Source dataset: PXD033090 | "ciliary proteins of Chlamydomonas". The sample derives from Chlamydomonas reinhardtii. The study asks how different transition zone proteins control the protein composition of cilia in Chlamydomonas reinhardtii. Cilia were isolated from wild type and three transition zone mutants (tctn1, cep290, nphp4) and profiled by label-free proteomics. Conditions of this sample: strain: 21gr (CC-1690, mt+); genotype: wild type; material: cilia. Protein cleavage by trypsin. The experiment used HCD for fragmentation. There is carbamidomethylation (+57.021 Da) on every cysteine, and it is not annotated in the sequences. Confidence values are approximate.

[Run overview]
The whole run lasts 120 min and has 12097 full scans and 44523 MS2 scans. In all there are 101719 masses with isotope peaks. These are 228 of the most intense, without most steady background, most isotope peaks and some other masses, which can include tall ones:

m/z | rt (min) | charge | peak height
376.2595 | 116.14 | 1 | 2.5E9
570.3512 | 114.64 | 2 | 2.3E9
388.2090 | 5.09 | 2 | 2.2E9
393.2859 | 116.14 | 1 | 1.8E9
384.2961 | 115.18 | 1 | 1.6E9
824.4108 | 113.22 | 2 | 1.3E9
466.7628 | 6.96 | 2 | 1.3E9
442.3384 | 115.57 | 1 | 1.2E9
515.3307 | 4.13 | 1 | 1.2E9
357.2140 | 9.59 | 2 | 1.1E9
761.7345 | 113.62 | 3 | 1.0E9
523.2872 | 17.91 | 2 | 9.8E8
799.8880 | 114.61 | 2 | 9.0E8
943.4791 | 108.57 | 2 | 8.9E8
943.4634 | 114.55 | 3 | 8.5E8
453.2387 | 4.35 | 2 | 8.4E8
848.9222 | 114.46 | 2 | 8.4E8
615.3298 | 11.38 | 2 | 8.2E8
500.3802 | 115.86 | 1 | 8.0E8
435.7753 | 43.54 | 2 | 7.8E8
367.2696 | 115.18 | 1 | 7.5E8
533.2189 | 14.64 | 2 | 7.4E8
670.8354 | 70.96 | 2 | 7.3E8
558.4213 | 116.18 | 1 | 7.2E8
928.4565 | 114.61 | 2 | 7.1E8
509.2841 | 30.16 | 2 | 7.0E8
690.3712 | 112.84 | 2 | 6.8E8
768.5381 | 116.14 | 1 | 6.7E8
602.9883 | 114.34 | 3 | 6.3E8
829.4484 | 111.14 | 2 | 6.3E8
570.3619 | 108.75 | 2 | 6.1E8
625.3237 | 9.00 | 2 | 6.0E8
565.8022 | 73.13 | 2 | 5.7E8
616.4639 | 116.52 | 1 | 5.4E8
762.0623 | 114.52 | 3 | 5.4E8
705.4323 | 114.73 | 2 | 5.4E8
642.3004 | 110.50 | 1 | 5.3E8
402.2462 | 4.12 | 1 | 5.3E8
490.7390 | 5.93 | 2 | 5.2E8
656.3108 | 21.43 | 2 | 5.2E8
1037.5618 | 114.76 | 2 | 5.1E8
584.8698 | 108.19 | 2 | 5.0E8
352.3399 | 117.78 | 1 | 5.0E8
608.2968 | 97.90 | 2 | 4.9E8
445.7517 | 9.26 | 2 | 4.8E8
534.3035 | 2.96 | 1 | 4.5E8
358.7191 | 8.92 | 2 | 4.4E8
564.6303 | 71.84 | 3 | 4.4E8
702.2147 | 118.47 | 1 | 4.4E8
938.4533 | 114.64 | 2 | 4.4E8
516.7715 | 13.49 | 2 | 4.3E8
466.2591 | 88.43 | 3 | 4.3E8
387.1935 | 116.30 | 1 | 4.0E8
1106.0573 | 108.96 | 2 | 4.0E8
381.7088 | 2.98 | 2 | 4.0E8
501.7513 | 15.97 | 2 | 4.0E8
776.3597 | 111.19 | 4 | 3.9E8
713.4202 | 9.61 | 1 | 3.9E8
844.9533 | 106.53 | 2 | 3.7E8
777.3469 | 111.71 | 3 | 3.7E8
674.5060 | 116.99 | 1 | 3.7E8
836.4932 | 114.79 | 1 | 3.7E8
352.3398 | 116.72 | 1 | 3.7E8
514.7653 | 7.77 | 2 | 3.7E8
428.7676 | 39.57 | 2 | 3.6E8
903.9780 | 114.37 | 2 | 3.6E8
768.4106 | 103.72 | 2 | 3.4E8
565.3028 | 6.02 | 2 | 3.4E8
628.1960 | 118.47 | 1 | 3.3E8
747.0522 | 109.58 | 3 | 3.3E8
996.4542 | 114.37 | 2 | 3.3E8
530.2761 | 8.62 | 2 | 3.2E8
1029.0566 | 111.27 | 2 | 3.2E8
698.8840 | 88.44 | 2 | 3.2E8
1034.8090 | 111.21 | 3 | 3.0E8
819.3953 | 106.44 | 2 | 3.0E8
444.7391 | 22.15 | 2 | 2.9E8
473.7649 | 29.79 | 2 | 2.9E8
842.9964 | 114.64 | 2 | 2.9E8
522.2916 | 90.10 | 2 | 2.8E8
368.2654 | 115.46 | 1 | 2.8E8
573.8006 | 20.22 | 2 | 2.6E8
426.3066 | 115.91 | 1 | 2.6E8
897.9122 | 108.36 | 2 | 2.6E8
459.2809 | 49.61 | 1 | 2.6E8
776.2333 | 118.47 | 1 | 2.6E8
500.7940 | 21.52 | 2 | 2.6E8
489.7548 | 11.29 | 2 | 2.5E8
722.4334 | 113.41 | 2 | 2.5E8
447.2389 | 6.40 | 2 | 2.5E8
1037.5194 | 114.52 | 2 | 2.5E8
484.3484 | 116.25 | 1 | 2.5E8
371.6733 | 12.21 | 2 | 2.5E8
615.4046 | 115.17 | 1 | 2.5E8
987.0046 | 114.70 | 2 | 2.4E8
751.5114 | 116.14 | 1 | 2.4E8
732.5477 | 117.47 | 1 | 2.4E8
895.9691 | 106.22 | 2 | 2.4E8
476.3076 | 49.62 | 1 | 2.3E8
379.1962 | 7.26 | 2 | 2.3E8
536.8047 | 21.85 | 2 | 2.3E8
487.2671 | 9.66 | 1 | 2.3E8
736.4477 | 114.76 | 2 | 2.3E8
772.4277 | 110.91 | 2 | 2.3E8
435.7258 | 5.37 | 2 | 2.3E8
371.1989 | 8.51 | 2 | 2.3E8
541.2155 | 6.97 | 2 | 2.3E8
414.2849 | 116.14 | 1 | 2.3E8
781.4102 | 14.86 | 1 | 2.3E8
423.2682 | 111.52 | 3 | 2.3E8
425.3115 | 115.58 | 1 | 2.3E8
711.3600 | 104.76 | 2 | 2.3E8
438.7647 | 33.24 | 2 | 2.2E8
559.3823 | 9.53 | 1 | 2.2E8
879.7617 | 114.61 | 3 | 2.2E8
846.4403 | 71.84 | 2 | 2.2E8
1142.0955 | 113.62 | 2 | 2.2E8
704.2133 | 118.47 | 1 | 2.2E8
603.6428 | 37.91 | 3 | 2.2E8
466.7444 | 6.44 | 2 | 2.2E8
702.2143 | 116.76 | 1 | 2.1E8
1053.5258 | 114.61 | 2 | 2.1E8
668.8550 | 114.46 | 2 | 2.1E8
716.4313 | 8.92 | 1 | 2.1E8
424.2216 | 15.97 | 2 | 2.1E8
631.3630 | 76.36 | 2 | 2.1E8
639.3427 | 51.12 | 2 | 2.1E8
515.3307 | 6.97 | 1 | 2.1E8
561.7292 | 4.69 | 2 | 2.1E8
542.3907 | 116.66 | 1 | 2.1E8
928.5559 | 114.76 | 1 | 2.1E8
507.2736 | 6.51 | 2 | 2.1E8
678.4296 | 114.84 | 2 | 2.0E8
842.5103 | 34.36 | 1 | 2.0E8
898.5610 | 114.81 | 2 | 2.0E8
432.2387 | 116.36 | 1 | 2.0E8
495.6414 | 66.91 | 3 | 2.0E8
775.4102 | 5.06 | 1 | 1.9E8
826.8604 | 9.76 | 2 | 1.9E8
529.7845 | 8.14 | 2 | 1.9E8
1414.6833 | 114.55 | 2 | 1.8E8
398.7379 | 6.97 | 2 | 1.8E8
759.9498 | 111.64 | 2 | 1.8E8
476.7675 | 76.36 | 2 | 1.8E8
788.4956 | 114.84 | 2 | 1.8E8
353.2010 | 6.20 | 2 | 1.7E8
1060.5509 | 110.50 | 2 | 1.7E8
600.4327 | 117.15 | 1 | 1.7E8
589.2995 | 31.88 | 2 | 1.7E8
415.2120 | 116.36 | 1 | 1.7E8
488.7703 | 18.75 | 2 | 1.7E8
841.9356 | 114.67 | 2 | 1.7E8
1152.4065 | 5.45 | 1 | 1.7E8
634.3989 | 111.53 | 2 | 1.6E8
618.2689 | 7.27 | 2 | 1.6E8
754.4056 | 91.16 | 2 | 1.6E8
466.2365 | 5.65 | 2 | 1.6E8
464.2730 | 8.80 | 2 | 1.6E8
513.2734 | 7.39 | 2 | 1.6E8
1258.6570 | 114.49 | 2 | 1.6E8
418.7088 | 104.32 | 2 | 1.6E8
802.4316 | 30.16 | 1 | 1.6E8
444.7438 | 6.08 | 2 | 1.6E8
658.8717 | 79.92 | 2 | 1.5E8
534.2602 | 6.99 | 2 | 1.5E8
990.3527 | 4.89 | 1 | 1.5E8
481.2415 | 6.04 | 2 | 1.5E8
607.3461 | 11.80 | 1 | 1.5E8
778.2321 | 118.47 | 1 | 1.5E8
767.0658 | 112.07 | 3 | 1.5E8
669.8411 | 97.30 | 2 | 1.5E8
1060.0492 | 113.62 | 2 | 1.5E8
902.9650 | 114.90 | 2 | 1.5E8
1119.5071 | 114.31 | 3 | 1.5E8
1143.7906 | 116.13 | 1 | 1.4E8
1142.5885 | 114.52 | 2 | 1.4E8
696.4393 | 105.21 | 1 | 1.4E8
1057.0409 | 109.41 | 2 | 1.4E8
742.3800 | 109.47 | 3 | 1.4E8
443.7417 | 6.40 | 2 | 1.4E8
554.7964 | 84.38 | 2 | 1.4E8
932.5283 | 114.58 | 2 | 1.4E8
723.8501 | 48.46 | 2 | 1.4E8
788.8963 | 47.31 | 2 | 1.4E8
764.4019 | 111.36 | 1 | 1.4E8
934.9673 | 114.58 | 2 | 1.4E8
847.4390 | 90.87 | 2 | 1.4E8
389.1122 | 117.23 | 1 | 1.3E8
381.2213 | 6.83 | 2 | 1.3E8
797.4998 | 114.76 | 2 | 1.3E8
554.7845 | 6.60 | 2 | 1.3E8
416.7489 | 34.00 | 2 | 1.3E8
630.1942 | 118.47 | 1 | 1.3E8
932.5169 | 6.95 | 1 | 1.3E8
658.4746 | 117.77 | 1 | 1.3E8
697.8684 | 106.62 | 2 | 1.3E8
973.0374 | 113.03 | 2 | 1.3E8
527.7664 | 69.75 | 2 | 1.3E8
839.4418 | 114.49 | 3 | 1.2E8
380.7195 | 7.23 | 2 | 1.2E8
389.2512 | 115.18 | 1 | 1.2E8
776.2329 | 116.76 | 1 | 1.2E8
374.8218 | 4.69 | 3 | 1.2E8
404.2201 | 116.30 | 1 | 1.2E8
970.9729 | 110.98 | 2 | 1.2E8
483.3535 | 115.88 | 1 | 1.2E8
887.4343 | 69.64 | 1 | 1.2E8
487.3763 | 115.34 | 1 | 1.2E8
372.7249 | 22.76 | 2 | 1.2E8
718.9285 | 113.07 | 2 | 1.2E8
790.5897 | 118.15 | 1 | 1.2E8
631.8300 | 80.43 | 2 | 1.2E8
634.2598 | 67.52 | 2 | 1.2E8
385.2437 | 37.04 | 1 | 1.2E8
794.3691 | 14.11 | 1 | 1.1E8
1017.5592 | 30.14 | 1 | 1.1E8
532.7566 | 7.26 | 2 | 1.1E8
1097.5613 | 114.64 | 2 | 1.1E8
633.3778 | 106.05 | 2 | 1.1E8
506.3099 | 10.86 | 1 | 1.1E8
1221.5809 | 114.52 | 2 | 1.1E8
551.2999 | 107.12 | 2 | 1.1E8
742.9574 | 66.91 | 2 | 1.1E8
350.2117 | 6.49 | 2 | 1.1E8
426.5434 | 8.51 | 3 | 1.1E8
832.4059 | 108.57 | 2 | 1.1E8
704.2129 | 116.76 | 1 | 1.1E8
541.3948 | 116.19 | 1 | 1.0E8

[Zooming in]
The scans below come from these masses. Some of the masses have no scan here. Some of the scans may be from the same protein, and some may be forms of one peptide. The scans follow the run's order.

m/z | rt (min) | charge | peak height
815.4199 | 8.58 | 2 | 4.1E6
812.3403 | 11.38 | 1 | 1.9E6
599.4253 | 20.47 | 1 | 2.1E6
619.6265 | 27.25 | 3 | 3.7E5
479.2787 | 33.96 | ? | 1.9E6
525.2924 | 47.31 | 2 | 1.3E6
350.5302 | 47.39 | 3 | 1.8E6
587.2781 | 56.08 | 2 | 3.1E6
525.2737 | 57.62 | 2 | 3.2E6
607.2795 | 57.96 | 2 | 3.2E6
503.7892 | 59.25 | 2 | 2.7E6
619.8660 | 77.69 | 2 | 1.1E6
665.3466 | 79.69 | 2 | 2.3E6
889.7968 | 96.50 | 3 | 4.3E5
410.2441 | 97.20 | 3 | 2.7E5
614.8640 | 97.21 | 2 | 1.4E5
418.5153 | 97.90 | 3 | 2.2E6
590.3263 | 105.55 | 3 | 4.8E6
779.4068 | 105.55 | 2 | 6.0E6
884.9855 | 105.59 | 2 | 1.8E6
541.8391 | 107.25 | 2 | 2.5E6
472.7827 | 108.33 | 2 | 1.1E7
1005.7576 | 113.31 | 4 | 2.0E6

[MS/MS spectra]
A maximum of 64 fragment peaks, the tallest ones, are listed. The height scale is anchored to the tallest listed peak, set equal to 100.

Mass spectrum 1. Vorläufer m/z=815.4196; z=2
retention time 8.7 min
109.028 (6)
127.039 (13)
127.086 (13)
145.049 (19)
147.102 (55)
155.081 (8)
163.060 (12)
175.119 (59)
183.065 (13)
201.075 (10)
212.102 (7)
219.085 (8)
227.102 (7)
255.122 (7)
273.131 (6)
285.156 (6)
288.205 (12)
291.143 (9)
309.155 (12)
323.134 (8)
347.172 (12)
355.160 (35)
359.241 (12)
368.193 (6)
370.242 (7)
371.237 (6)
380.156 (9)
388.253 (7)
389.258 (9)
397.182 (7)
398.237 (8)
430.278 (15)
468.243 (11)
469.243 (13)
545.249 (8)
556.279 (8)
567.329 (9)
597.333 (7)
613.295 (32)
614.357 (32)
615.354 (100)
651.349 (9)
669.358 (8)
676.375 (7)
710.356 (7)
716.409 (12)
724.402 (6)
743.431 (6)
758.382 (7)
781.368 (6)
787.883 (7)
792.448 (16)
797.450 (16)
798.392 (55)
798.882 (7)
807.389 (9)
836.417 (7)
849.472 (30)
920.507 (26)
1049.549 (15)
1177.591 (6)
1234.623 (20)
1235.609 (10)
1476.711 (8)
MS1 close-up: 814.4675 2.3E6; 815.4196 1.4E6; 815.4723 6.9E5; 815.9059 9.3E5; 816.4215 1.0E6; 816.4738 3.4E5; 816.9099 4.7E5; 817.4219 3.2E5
Peptide: no peptide assigned

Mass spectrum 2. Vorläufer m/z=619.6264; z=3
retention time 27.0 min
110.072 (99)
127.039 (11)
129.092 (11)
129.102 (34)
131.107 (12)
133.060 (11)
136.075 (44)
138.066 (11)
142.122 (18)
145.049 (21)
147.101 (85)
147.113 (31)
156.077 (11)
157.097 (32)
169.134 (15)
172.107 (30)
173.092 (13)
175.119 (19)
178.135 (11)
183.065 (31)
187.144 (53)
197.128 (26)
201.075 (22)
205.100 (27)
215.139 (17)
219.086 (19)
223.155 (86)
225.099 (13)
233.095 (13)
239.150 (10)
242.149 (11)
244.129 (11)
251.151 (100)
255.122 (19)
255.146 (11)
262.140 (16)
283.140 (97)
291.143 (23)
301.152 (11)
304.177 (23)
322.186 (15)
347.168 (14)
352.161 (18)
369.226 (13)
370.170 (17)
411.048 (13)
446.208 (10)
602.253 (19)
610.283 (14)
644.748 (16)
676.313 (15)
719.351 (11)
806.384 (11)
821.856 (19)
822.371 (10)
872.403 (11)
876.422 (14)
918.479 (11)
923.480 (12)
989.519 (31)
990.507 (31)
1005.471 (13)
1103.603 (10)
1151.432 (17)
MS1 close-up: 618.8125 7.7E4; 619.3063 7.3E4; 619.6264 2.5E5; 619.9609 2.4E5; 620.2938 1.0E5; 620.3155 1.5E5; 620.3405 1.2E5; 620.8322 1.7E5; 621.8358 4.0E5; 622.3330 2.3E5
Peptide: LTAAVLHHCDEYANDK (prob. 99%)
Source protein: IC97/Casc1 N-terminal domain-containing protein (CHLRE_14g631200v5, A0A2K3CYR5)
What each peak is: 110.072 immonium H, 129.102 y1-H2O+, 136.075 immonium Y, 147.113 y1+, 187.144 a2+, 197.128 b2-H2O+, 215.139 b2+, 242.149 int(AAV), 244.129 y2-H2O+, 262.140 y2+, 370.170 y6++, 610.283 y5+, 644.748 y10++, 821.856 y14++, 872.403 y15++, 1151.432 y9+

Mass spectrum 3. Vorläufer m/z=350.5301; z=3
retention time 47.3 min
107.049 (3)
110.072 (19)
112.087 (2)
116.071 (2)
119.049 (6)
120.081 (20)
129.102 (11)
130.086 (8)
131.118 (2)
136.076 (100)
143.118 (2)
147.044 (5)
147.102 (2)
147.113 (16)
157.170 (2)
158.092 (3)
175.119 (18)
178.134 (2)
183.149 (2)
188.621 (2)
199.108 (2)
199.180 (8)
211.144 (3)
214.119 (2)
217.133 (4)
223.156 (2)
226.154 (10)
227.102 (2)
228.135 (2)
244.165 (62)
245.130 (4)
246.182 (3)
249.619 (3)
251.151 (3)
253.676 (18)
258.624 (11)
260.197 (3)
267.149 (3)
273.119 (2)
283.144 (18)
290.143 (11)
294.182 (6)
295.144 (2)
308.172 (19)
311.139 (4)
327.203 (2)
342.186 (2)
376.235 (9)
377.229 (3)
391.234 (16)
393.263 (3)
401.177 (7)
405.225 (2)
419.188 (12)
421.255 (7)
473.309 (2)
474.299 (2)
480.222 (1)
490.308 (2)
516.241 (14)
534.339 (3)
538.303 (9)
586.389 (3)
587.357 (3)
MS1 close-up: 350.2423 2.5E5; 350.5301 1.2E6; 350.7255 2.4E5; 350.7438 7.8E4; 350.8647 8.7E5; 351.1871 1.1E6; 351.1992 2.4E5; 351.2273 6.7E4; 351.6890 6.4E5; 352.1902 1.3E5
Peptide: GLHLLPEDR (prob. 99%)
Source protein: IC97/Casc1 N-terminal domain-containing protein (CHLRE_14g631200v5, A0A2K3CYR5)
What each peak is: 110.072 immonium H, 112.087 immonium R-NH3, 143.118 a2+, 158.092 y1-NH3+, 175.119 y1+, 249.619 y4-H2O++, 258.624 y4++, 273.119 y2-NH3+, 290.143 y2+, 308.172 b3+, 393.263 a4+, 401.177 y3-H2O+, 419.188 y3+, 421.255 b4+, 516.241 y4+, 534.339 b5+

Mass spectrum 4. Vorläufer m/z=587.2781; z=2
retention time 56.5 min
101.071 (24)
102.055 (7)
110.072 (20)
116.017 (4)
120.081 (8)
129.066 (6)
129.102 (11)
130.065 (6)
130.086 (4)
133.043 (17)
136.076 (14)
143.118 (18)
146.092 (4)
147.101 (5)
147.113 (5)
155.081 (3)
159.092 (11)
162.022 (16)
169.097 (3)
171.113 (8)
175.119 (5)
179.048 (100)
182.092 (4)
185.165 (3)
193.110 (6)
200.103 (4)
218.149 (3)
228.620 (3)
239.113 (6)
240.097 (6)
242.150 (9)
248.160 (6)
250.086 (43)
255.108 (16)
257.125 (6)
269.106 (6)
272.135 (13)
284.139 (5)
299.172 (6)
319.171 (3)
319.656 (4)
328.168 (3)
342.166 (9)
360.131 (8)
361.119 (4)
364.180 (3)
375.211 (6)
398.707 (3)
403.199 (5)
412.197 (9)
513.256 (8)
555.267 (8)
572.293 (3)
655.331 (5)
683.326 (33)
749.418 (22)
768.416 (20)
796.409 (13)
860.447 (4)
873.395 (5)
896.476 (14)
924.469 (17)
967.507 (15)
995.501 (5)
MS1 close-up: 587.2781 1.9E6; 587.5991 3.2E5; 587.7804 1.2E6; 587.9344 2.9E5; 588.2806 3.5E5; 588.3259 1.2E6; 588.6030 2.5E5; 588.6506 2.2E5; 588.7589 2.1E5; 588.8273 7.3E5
Peptide: DRPWQIQAC (prob. 99%)
Source protein: ADP-ribosylation factor-like protein 3 (ARL3, A8ISN6)
What each peak is: 101.071 immonium Q, 133.043 immonium C(cam), 159.092 immonium W, 179.048 y1+, 200.103 int(QA), 242.150 int(QI), 250.086 y2+, 255.108 b2-NH3+, 272.135 b2+, 284.139 int(PW), 342.166 b5++, 360.131 y3-H2O+, 361.119 y3-NH3+, 398.707 b6++, 412.197 int(PWQ), 555.267 b4+, 655.331 a5+, 683.326 b5+, 768.416 a6+, 796.409 b6+, 896.476 a7+, 924.469 b7+, 967.507 a8+, 995.501 b8+

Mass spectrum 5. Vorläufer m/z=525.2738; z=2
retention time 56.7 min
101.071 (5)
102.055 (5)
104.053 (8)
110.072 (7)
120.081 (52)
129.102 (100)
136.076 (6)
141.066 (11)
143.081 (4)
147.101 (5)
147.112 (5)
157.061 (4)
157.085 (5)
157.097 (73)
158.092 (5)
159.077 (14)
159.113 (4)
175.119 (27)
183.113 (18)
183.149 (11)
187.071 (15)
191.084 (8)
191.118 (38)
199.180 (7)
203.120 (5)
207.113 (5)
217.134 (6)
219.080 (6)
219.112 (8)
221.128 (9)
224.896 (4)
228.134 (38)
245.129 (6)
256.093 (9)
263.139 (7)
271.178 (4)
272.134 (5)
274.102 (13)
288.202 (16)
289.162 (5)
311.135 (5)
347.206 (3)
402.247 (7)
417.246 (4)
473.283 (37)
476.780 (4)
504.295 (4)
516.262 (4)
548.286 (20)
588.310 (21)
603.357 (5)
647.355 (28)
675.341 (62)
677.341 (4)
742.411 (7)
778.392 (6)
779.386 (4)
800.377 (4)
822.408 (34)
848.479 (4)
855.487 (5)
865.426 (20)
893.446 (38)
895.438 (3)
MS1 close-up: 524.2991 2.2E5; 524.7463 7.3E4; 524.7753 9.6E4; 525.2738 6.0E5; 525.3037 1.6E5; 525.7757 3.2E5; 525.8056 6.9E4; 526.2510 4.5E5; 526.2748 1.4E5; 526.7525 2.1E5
Peptide: GVAFSDALNR (prob. 99%)
Source protein: IC97/Casc1 N-terminal domain-containing protein (CHLRE_14g631200v5, A0A2K3CYR5)
What each peak is: 120.081 immonium F, 129.102 a2+, 157.097 b2+, 158.092 y1-NH3+, 159.077 int(DA-CO), 175.119 y1+, 187.071 int(DA), 191.118 int(AF-CO), 219.112 int(AF), 228.134 b3+, 256.093 int(SDA-H2O), 272.134 y2-NH3+, 274.102 int(SDA), 289.162 y2+, 402.247 y3+, 473.283 y4+, 516.262 parent-H2O++, 588.310 y5+, 675.341 y6+, 822.408 y7+, 893.446 y8+

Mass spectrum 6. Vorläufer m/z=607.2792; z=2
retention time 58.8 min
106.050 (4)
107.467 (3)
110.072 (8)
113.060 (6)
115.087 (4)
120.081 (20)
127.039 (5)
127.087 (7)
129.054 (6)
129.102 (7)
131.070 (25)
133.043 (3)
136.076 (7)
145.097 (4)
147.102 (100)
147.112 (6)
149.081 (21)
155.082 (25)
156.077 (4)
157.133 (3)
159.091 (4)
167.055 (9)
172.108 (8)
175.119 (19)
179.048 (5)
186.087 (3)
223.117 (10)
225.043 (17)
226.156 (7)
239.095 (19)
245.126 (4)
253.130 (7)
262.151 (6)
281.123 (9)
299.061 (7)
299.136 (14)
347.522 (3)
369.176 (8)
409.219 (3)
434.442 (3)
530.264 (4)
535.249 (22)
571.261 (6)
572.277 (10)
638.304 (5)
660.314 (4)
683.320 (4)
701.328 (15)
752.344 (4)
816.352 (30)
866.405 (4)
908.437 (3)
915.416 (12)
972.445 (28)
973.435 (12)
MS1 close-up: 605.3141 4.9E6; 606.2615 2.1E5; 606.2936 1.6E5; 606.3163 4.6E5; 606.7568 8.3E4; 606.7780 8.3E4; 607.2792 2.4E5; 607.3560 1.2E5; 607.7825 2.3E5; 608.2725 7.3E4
Peptide: SGPGVDEYFSR (prob. 99%)
Source protein: IC97/Casc1 N-terminal domain-containing protein (CHLRE_14g631200v5, A0A2K3CYR5)
What each peak is: 120.081 immonium F, 136.076 immonium Y, 175.119 y1+, 245.126 y2-NH3+, 262.151 y2+, 281.123 b4-H2O+, 299.136 b4+, 369.176 int(PGVD), 409.219 y3+, 535.249 y9++, 572.277 y4+, 683.320 y5-H2O+, 701.328 y5+, 816.352 y6+, 915.416 y7+, 972.445 y8+

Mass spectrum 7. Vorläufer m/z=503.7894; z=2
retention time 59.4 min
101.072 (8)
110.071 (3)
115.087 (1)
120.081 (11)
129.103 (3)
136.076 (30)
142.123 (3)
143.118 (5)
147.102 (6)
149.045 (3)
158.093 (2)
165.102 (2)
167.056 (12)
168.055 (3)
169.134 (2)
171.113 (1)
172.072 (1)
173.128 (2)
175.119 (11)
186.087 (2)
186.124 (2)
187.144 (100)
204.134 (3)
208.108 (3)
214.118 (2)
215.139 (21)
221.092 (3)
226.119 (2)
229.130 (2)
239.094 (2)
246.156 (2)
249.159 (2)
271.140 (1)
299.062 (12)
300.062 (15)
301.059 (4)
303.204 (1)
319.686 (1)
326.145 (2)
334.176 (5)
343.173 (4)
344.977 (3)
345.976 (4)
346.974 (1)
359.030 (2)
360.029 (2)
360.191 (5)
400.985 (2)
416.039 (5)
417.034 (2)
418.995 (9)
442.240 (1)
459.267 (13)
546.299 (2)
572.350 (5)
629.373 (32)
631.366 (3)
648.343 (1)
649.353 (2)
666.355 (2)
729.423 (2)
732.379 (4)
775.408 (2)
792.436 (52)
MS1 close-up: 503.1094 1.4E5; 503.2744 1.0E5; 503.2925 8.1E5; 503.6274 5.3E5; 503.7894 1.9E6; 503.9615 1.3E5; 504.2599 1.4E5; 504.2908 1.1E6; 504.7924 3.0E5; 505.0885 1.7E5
Peptide: TLYGIVNAR (prob. 99%)
Source protein: IC97/Casc1 N-terminal domain-containing protein (CHLRE_14g631200v5, A0A2K3CYR5)
What each peak is: 136.076 immonium Y, 143.118 int(GI-CO), 158.093 y1-NH3+, 171.113 int(GI), 175.119 y1+, 186.087 int(NA), 186.124 int(VN-CO), 187.144 a2+, 214.118 int(VN), 215.139 b2+, 221.092 int(YG), 229.130 y2-NH3+, 246.156 y2+, 334.176 int(LYG), 343.173 y3-NH3+, 360.191 b3-H2O+, 442.240 y4-NH3+, 459.267 y4+, 572.350 y5+, 629.373 y6+, 775.408 y7-NH3+, 792.436 y7+

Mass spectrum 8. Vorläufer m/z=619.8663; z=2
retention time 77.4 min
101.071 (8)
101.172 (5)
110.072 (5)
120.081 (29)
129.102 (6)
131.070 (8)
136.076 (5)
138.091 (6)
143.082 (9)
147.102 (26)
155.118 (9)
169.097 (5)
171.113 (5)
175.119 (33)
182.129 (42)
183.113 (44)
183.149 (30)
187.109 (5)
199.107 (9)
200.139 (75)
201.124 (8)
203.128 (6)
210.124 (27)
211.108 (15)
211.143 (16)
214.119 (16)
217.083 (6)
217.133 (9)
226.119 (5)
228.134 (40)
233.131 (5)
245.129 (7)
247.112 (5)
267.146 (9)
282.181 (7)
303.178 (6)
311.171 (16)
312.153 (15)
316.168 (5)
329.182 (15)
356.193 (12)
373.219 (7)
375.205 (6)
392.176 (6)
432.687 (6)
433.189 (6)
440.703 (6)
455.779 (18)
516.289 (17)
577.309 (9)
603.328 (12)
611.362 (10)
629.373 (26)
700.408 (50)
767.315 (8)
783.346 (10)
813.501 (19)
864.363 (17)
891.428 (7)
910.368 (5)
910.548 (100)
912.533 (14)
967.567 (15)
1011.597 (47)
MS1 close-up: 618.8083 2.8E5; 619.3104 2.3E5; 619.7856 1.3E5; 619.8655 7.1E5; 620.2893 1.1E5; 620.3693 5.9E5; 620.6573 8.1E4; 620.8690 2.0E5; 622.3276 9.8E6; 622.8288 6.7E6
Peptide: QVTPLALNVQR (prob. 99%)
Source protein: IC97/Casc1 N-terminal domain-containing protein (CHLRE_14g631200v5, A0A2K3CYR5)
What each peak is: 101.071 a1+, 171.113 int(TP-CO), 175.119 y1+, 183.113 int(VT-H2O), 183.149 int(PL-CO), 199.107 int(TP), 200.139 a2+, 201.124 int(VT), 210.124 b2-H2O+, 211.108 b2-NH3+, 211.143 int(PL), 214.119 int(NV), 228.134 b2+, 282.181 int(PLA), 303.178 y2+, 311.171 b3-H2O+, 312.153 b3-NH3+, 329.182 b3+, 455.779 y8++, 516.289 y4+, 629.373 y5+, 700.408 y6+, 813.501 y7+, 910.548 y8+, 1011.597 y9+

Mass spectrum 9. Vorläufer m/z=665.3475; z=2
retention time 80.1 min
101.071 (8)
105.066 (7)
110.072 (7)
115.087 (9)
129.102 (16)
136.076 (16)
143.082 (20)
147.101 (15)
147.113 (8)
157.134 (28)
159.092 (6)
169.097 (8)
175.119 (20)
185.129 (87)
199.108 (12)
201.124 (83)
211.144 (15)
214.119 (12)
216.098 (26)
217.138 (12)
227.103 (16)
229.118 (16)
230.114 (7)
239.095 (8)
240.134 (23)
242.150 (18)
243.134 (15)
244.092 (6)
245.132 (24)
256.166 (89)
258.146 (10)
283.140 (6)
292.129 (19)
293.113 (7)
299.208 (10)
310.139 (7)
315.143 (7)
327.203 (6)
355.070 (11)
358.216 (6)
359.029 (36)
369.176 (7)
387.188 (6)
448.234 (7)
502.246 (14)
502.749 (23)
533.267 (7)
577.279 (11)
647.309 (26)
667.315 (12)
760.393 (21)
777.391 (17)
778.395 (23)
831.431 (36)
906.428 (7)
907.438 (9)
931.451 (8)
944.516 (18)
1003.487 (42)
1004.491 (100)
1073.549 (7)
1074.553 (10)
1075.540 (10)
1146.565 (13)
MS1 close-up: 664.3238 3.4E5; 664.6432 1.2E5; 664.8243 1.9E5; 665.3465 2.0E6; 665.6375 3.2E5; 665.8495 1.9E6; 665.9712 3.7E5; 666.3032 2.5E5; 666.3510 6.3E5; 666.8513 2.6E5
Peptide: LAAAPESLELCR (prob. 99%)
Source protein: IC97/Casc1 N-terminal domain-containing protein (CHLRE_14g631200v5, A0A2K3CYR5)
What each peak is: 157.134 a2+, 175.119 y1+, 185.129 b2+, 214.119 int(AAA), 240.134 int(AAP), 256.166 b3+, 299.208 a4+, 327.203 b4+, 369.176 int(AAPE), 448.234 y3+, 502.246 y8++, 577.279 y4+, 777.391 y6+, 906.428 y7+, 1003.487 y8+

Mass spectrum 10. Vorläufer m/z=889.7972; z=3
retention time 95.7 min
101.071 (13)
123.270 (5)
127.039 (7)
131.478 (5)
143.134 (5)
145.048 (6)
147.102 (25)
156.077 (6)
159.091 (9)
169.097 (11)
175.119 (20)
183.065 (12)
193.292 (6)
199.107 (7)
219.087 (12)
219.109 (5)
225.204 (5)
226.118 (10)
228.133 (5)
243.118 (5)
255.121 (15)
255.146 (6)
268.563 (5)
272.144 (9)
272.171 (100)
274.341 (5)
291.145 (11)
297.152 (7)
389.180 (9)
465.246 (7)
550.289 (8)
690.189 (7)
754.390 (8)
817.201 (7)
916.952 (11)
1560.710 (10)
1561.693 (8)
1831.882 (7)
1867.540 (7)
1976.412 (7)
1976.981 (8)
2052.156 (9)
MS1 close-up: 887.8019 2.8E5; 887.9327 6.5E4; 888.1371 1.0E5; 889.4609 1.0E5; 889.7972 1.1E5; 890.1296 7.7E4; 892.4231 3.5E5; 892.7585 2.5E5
Peptide: no peptide assigned

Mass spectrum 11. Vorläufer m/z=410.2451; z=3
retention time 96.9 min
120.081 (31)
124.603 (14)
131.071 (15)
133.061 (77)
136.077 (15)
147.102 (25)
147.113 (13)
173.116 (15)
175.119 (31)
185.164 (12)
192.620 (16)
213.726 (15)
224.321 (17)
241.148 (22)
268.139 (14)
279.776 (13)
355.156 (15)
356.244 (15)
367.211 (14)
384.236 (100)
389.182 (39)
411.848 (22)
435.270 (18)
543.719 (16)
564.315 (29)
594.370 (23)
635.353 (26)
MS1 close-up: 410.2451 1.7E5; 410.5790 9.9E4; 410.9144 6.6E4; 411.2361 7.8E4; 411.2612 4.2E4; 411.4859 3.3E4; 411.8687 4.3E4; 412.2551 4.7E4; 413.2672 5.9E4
Peptide: QRVPLAEFLR (prob. 99%)
Source protein: IC97/Casc1 N-terminal domain-containing protein (CHLRE_14g631200v5, A0A2K3CYR5)
What each peak is: 120.081 immonium F, 175.119 y1+, 192.620 b3++, 241.148 b4++, 268.139 b2-NH3+, 356.244 a3+, 367.211 b3-NH3+, 384.236 b3+, 435.270 y3+, 564.315 y4+, 594.370 b5+, 635.353 y5+

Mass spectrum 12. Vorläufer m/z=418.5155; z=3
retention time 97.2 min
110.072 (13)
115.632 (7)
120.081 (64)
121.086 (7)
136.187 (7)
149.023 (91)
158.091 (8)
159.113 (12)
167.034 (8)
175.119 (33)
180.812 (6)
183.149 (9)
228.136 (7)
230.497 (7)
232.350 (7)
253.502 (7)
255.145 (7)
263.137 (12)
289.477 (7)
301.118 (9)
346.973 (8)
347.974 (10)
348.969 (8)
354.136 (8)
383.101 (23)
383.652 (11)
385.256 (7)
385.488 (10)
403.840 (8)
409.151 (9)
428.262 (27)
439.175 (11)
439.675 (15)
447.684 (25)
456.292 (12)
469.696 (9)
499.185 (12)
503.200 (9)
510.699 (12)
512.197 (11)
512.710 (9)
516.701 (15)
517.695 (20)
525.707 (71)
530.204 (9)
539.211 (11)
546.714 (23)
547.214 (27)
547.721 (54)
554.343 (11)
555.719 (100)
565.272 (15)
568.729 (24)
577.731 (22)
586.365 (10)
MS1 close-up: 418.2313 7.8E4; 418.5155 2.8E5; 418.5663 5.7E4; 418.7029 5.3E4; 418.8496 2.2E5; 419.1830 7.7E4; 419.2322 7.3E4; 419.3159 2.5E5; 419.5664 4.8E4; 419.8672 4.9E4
Peptide: none found

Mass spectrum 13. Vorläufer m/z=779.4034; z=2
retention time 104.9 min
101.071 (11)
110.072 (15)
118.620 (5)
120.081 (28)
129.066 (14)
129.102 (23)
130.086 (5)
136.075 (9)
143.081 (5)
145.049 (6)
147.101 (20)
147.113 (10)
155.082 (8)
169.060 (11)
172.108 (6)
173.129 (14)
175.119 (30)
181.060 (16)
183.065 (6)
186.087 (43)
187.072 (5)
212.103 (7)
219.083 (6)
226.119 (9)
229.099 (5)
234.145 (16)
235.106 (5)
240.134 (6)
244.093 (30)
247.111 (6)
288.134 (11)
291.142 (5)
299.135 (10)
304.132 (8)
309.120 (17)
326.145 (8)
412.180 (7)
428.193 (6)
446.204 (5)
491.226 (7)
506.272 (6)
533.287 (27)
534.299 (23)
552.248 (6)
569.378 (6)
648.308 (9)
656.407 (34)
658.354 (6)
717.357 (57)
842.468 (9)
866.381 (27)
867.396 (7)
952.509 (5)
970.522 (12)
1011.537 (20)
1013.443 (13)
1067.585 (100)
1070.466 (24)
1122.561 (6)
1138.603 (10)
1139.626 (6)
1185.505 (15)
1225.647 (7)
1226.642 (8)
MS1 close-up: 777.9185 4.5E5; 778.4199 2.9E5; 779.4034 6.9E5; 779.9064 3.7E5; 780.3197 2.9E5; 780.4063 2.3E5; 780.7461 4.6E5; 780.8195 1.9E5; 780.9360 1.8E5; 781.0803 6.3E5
Peptide: GQFSAPGAADSPLALR (prob. 99%)
Source protein: IC97/Casc1 N-terminal domain-containing protein (CHLRE_14g631200v5, A0A2K3CYR5)
What each peak is: 101.071 immonium Q, 120.081 immonium F, 169.060 b2-NH3+, 175.119 y1+, 186.087 b2+, 226.119 int(APG), 412.180 int(PGAAD), 491.226 b5+, 534.299 y11++, 569.378 y5+, 656.407 y6+, 842.468 y8+, 952.509 y10-H2O+, 970.522 y10+, 1067.585 y11+, 1138.603 y12+, 1225.647 y13+, 1226.642 y13+ 13C

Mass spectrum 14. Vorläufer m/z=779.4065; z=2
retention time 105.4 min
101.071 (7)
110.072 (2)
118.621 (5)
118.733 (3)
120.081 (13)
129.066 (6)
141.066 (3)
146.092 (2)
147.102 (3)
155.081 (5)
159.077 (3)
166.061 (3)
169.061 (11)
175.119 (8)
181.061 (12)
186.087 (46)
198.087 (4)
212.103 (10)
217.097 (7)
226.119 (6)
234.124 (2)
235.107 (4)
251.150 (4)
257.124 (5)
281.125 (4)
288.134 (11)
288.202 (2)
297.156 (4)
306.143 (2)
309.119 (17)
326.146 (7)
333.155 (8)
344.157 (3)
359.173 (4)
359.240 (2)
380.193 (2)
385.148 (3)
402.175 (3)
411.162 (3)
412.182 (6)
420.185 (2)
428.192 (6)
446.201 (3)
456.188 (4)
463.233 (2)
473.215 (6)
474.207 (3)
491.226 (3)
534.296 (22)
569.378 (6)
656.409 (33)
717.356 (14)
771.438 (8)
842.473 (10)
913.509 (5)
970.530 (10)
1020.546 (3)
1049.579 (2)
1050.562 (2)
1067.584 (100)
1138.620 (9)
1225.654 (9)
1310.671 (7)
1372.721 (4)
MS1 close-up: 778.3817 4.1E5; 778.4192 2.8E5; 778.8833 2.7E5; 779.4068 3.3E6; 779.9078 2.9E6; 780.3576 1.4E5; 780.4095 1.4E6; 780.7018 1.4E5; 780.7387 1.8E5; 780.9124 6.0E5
The same precursor as scan 13. Shared peaks include scan 13's y5+, y6+, y8+, y10+, y11+, y11++, y12+ and y13+.
Peptide: GQFSAPGAADSPLALR (prob. 99%)
Source protein: IC97/Casc1 N-terminal domain-containing protein (CHLRE_14g631200v5, A0A2K3CYR5)
What each peak is: 101.071 immonium Q, 120.081 immonium F, 129.066 int(GA), 141.066 int(SA-H2O), 155.081 int(PG), 159.077 int(SA), 169.061 b2-NH3+, 175.119 y1+, 186.087 b2+, 217.097 int(FS-H2O), 226.119 int(APG), 235.107 int(FS), 288.134 int(FSA-H2O), 288.202 y2+, 297.156 int(APGA), 306.143 int(FSA), 333.155 b3+, 359.240 y3+, 402.175 b4-H2O+, 412.182 int(PGAAD), 420.185 b4+, 463.233 a5+, 473.215 b5-H2O+, 491.226 b5+, 534.296 y11++, 569.378 y5+, 656.409 y6+, 771.438 y7+, 842.473 y8+, 913.509 y9+, 970.530 y10+, 1049.579 y11-H2O+, 1050.562 y11-NH3+, 1067.584 y11+, 1138.620 y12+, 1225.654 y13+, 1372.721 y14+

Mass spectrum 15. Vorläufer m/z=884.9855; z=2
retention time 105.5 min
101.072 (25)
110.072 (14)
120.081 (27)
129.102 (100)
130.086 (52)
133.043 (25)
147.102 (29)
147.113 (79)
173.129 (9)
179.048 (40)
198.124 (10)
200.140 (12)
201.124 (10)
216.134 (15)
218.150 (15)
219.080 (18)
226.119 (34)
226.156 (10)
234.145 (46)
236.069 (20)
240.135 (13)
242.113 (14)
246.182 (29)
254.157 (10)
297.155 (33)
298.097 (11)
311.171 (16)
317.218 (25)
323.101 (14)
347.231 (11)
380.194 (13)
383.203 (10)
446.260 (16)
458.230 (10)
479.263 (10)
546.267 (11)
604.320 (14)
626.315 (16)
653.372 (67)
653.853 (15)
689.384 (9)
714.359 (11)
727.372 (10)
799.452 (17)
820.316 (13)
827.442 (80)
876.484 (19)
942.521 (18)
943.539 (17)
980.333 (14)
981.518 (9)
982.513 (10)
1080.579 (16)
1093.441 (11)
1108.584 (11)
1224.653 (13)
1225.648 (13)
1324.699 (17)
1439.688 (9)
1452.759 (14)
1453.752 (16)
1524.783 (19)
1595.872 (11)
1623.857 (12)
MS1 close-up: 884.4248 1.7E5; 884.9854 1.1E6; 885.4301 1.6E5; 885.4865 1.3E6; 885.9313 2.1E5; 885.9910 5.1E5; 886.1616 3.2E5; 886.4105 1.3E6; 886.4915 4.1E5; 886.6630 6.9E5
Peptide: RPEYPALPGVGSVEAVK (prob. 99%)
Source protein: IC97/Casc1 N-terminal domain-containing protein (CHLRE_14g631200v5, A0A2K3CYR5)
What each peak is: 129.102 y1-H2O+, 130.086 y1-NH3+, 147.113 y1+, 246.182 y2+, 254.157 b2+, 311.171 int(PGVG), 317.218 y3+, 383.203 b3+, 446.260 y4+, 546.267 b4+, 653.853 b13-NH3++, 689.384 y7+, 714.359 b6+, 799.452 a7+, 827.442 b7+, 942.521 y10+, 981.518 b9+, 1080.579 b10+, 1224.653 b12+, 1225.648 b12+ 13C, 1452.759 b14+, 1453.752 b14+ 13C

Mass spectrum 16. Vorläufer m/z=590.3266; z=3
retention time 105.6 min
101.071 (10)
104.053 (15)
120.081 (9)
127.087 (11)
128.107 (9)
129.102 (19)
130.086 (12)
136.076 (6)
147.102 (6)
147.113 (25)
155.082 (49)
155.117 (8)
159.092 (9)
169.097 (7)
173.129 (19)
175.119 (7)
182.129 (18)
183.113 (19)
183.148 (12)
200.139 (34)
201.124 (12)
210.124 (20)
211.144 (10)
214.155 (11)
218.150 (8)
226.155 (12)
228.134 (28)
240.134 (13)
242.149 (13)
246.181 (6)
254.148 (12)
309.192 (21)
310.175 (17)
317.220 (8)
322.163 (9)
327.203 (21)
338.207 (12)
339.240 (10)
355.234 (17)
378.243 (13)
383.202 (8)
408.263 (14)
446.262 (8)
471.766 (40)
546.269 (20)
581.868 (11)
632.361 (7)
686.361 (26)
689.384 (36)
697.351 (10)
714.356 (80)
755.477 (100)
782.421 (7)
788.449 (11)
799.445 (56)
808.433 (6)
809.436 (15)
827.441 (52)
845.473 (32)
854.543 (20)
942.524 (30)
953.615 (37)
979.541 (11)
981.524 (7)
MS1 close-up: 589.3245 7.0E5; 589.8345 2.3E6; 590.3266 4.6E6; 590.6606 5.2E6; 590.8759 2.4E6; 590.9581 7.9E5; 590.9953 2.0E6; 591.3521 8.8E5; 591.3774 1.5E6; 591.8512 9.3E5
Same neutral mass as scan 15, at another charge and at about the same time. Shared peaks include that scan's b7+, b9+, y1+, y2+, y3+, y4+, y7+ and y10+.
Peptide: RPEYPALPGVGSVEAVK (prob. 99%)
Source protein: IC97/Casc1 N-terminal domain-containing protein (CHLRE_14g631200v5, A0A2K3CYR5)
What each peak is: 129.102 y1-H2O+, 130.086 y1-NH3+, 136.076 immonium Y, 147.113 y1+, 246.181 y2+, 254.148 int(PGV), 317.220 y3+, 322.163 b5++, 383.202 b3+, 446.262 y4+, 471.766 y10++, 546.269 b4+, 632.361 y6+, 686.361 a6+, 689.384 y7+, 714.356 b6+, 788.449 y8+, 799.445 a7+, 809.436 b7-H2O+, 827.441 b7+, 845.473 y9+, 942.524 y10+, 981.524 b9+
Looks chimeric with: QVVVPATVVLR, charge 2, m/z 590.88; its peaks: 175.119 y1+, 228.134 b2+, 327.203 b3+, 755.477 y7+, 854.543 y8+, 953.615 y9+

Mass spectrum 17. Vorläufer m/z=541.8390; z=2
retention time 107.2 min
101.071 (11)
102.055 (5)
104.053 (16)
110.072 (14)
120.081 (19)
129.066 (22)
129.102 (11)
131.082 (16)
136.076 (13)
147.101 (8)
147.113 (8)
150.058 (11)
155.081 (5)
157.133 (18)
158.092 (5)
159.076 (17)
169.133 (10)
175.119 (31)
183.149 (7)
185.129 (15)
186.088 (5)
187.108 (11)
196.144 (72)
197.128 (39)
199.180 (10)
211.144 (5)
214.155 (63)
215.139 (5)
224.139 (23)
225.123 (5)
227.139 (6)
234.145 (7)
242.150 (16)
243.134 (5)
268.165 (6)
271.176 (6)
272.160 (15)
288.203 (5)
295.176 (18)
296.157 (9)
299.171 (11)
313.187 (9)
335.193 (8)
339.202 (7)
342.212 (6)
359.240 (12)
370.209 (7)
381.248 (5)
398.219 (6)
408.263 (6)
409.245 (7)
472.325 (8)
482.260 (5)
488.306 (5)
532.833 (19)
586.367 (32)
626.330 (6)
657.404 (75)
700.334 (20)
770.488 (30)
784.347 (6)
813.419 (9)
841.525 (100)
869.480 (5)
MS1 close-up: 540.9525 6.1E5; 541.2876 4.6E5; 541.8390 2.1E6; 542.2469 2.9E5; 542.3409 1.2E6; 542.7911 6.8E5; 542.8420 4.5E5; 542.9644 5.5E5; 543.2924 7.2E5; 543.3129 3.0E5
Peptide: QIALANIALR (prob. 99%)
Source protein: IC97/Casc1 N-terminal domain-containing protein (CHLRE_14g631200v5, A0A2K3CYR5)
What each peak is: 101.071 a1+, 157.133 int(IA-CO), 158.092 y1-NH3+, 175.119 y1+, 185.129 int(IA), 186.088 int(AN), 214.155 a2+, 224.139 b2-H2O+, 225.123 b2-NH3+, 242.150 b2+, 271.176 y2-NH3+, 288.203 y2+, 295.176 b3-H2O+, 296.157 b3-NH3+, 299.171 int(LAN), 313.187 b3+, 342.212 y3-NH3+, 359.240 y3+, 370.209 int(ALAN), 408.263 b4-H2O+, 409.245 b4-NH3+, 472.325 y4+, 532.833 parent-H2O++, 586.367 y5+, 657.404 y6+, 770.488 y7+, 841.525 y8+
Looks chimeric with: SALISMFTSK, charge 2, m/z 542.79; its peaks: 147.113 y1+, 159.076 b2+, 234.145 y2+, 272.160 b3+, 335.193 y3+, 482.260 y4+, 700.334 y6+, 813.419 y7+

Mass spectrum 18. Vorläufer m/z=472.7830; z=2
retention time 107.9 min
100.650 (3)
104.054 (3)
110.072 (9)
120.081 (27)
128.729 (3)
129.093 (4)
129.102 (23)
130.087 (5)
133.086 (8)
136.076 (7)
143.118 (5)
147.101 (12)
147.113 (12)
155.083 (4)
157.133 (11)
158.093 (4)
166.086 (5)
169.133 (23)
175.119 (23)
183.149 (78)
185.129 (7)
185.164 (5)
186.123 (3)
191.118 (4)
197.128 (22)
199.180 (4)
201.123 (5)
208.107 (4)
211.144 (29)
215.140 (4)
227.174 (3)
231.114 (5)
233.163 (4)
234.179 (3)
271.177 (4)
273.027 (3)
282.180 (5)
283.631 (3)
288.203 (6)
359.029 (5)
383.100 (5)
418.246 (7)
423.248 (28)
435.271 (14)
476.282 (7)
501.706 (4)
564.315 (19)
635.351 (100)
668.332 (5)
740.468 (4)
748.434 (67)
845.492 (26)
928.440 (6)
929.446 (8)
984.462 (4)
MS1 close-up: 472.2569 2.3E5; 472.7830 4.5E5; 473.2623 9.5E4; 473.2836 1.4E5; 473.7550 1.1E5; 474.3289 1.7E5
Compared with scan 11, the neutral mass is about 284.16 Da lighter. The peaks in common include that scan's y1+, y3+, y4+ and y5+.
Peptide: VPLAEFLR (prob. 99%)
Source protein: IC97/Casc1 N-terminal domain-containing protein (CHLRE_14g631200v5, A0A2K3CYR5)
What each peak is: 120.081 immonium F, 157.133 int(LA-CO), 158.093 y1-NH3+, 169.133 a2+, 175.119 y1+, 183.149 int(PL-CO), 185.129 int(LA), 197.128 b2+, 211.144 int(PL), 271.177 y2-NH3+, 282.180 int(PLA), 288.203 y2+, 418.246 y3-NH3+, 423.248 y7++, 435.271 y3+, 564.315 y4+, 635.351 y5+, 748.434 y6+, 845.492 y7+

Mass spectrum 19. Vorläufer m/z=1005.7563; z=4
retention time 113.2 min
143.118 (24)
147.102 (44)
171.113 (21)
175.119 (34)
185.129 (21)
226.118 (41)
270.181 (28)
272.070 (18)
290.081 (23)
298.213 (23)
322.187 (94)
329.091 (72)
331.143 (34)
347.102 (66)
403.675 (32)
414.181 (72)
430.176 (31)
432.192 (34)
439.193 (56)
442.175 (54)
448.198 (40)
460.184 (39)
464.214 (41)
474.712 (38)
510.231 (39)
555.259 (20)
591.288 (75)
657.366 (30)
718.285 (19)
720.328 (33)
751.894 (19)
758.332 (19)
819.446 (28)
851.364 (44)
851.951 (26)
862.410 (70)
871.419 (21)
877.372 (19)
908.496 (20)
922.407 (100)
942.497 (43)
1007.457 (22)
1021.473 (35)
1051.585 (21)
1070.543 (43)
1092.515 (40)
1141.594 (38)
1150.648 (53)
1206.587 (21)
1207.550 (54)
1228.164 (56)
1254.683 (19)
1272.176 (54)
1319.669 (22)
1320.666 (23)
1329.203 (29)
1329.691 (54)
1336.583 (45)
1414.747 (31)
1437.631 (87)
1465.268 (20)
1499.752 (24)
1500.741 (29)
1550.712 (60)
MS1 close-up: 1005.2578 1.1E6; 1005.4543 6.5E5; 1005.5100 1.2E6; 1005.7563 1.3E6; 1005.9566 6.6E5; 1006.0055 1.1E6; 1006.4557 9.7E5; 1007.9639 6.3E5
Peptide: unassigned
Seems to contain ions of: ECGILTEDAVAMEGPDFR, charge 2, m/z 1005.45; its peaks: 175.119 y1+, 290.081 b2+, 322.187 y2+, 347.102 b3+, 460.184 b4+, 591.288 y5+, 720.328 y6+, 922.407 y8+, 1021.473 y9+, 1092.515 y10+, 1336.583 y12+, 1437.631 y13+, 1550.712 y14+

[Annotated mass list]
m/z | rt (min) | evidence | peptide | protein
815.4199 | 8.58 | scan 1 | unknown | -
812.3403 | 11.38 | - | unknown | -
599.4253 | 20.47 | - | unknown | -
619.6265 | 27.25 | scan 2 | LTAAVLHHCDEYANDK | IC97/Casc1 N-terminal domain-containing protein (A0A2K3CYR5)
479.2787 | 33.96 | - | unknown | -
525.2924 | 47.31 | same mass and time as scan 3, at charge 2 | GLHLLPEDR | IC97/Casc1 N-terminal domain-containing protein (A0A2K3CYR5)
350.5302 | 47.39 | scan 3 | GLHLLPEDR | IC97/Casc1 N-terminal domain-containing protein (A0A2K3CYR5)
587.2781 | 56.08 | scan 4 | DRPWQIQAC | ARL3
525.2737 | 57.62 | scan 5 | GVAFSDALNR | IC97/Casc1 N-terminal domain-containing protein (A0A2K3CYR5)
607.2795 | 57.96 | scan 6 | SGPGVDEYFSR | IC97/Casc1 N-terminal domain-containing protein (A0A2K3CYR5)
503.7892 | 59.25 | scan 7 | TLYGIVNAR | IC97/Casc1 N-terminal domain-containing protein (A0A2K3CYR5)
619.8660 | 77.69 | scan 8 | QVTPLALNVQR | IC97/Casc1 N-terminal domain-containing protein (A0A2K3CYR5)
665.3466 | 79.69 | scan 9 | LAAAPESLELCR | IC97/Casc1 N-terminal domain-containing protein (A0A2K3CYR5)
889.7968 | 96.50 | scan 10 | unknown | -
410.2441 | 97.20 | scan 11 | QRVPLAEFLR | IC97/Casc1 N-terminal domain-containing protein (A0A2K3CYR5)
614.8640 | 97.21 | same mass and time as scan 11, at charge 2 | QRVPLAEFLR | IC97/Casc1 N-terminal domain-containing protein (A0A2K3CYR5)
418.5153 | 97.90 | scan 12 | unknown | -
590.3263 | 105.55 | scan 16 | RPEYPALPGVGSVEAVK | IC97/Casc1 N-terminal domain-containing protein (A0A2K3CYR5)
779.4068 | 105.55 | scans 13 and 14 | GQFSAPGAADSPLALR | IC97/Casc1 N-terminal domain-containing protein (A0A2K3CYR5)
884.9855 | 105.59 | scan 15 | RPEYPALPGVGSVEAVK | IC97/Casc1 N-terminal domain-containing protein (A0A2K3CYR5)
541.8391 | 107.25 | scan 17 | QIALANIALR | IC97/Casc1 N-terminal domain-containing protein (A0A2K3CYR5)
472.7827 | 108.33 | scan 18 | VPLAEFLR | IC97/Casc1 N-terminal domain-containing protein (A0A2K3CYR5)
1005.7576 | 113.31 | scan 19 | unknown | -

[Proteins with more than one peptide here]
- Scans 2, 3, 5, 6, 7, 8, 9, 11, 13, 14, 15, 16, 17 and 18: 12 peptides of IC97/Casc1 N-terminal domain-containing protein (CHLRE_14g631200v5, A0A2K3CYR5). These scans cover residues 115-124, 225-233, 237-252, 338-347, 352-362, 395-405, 565-573, 664-690 and 710-737 of its 760 residues.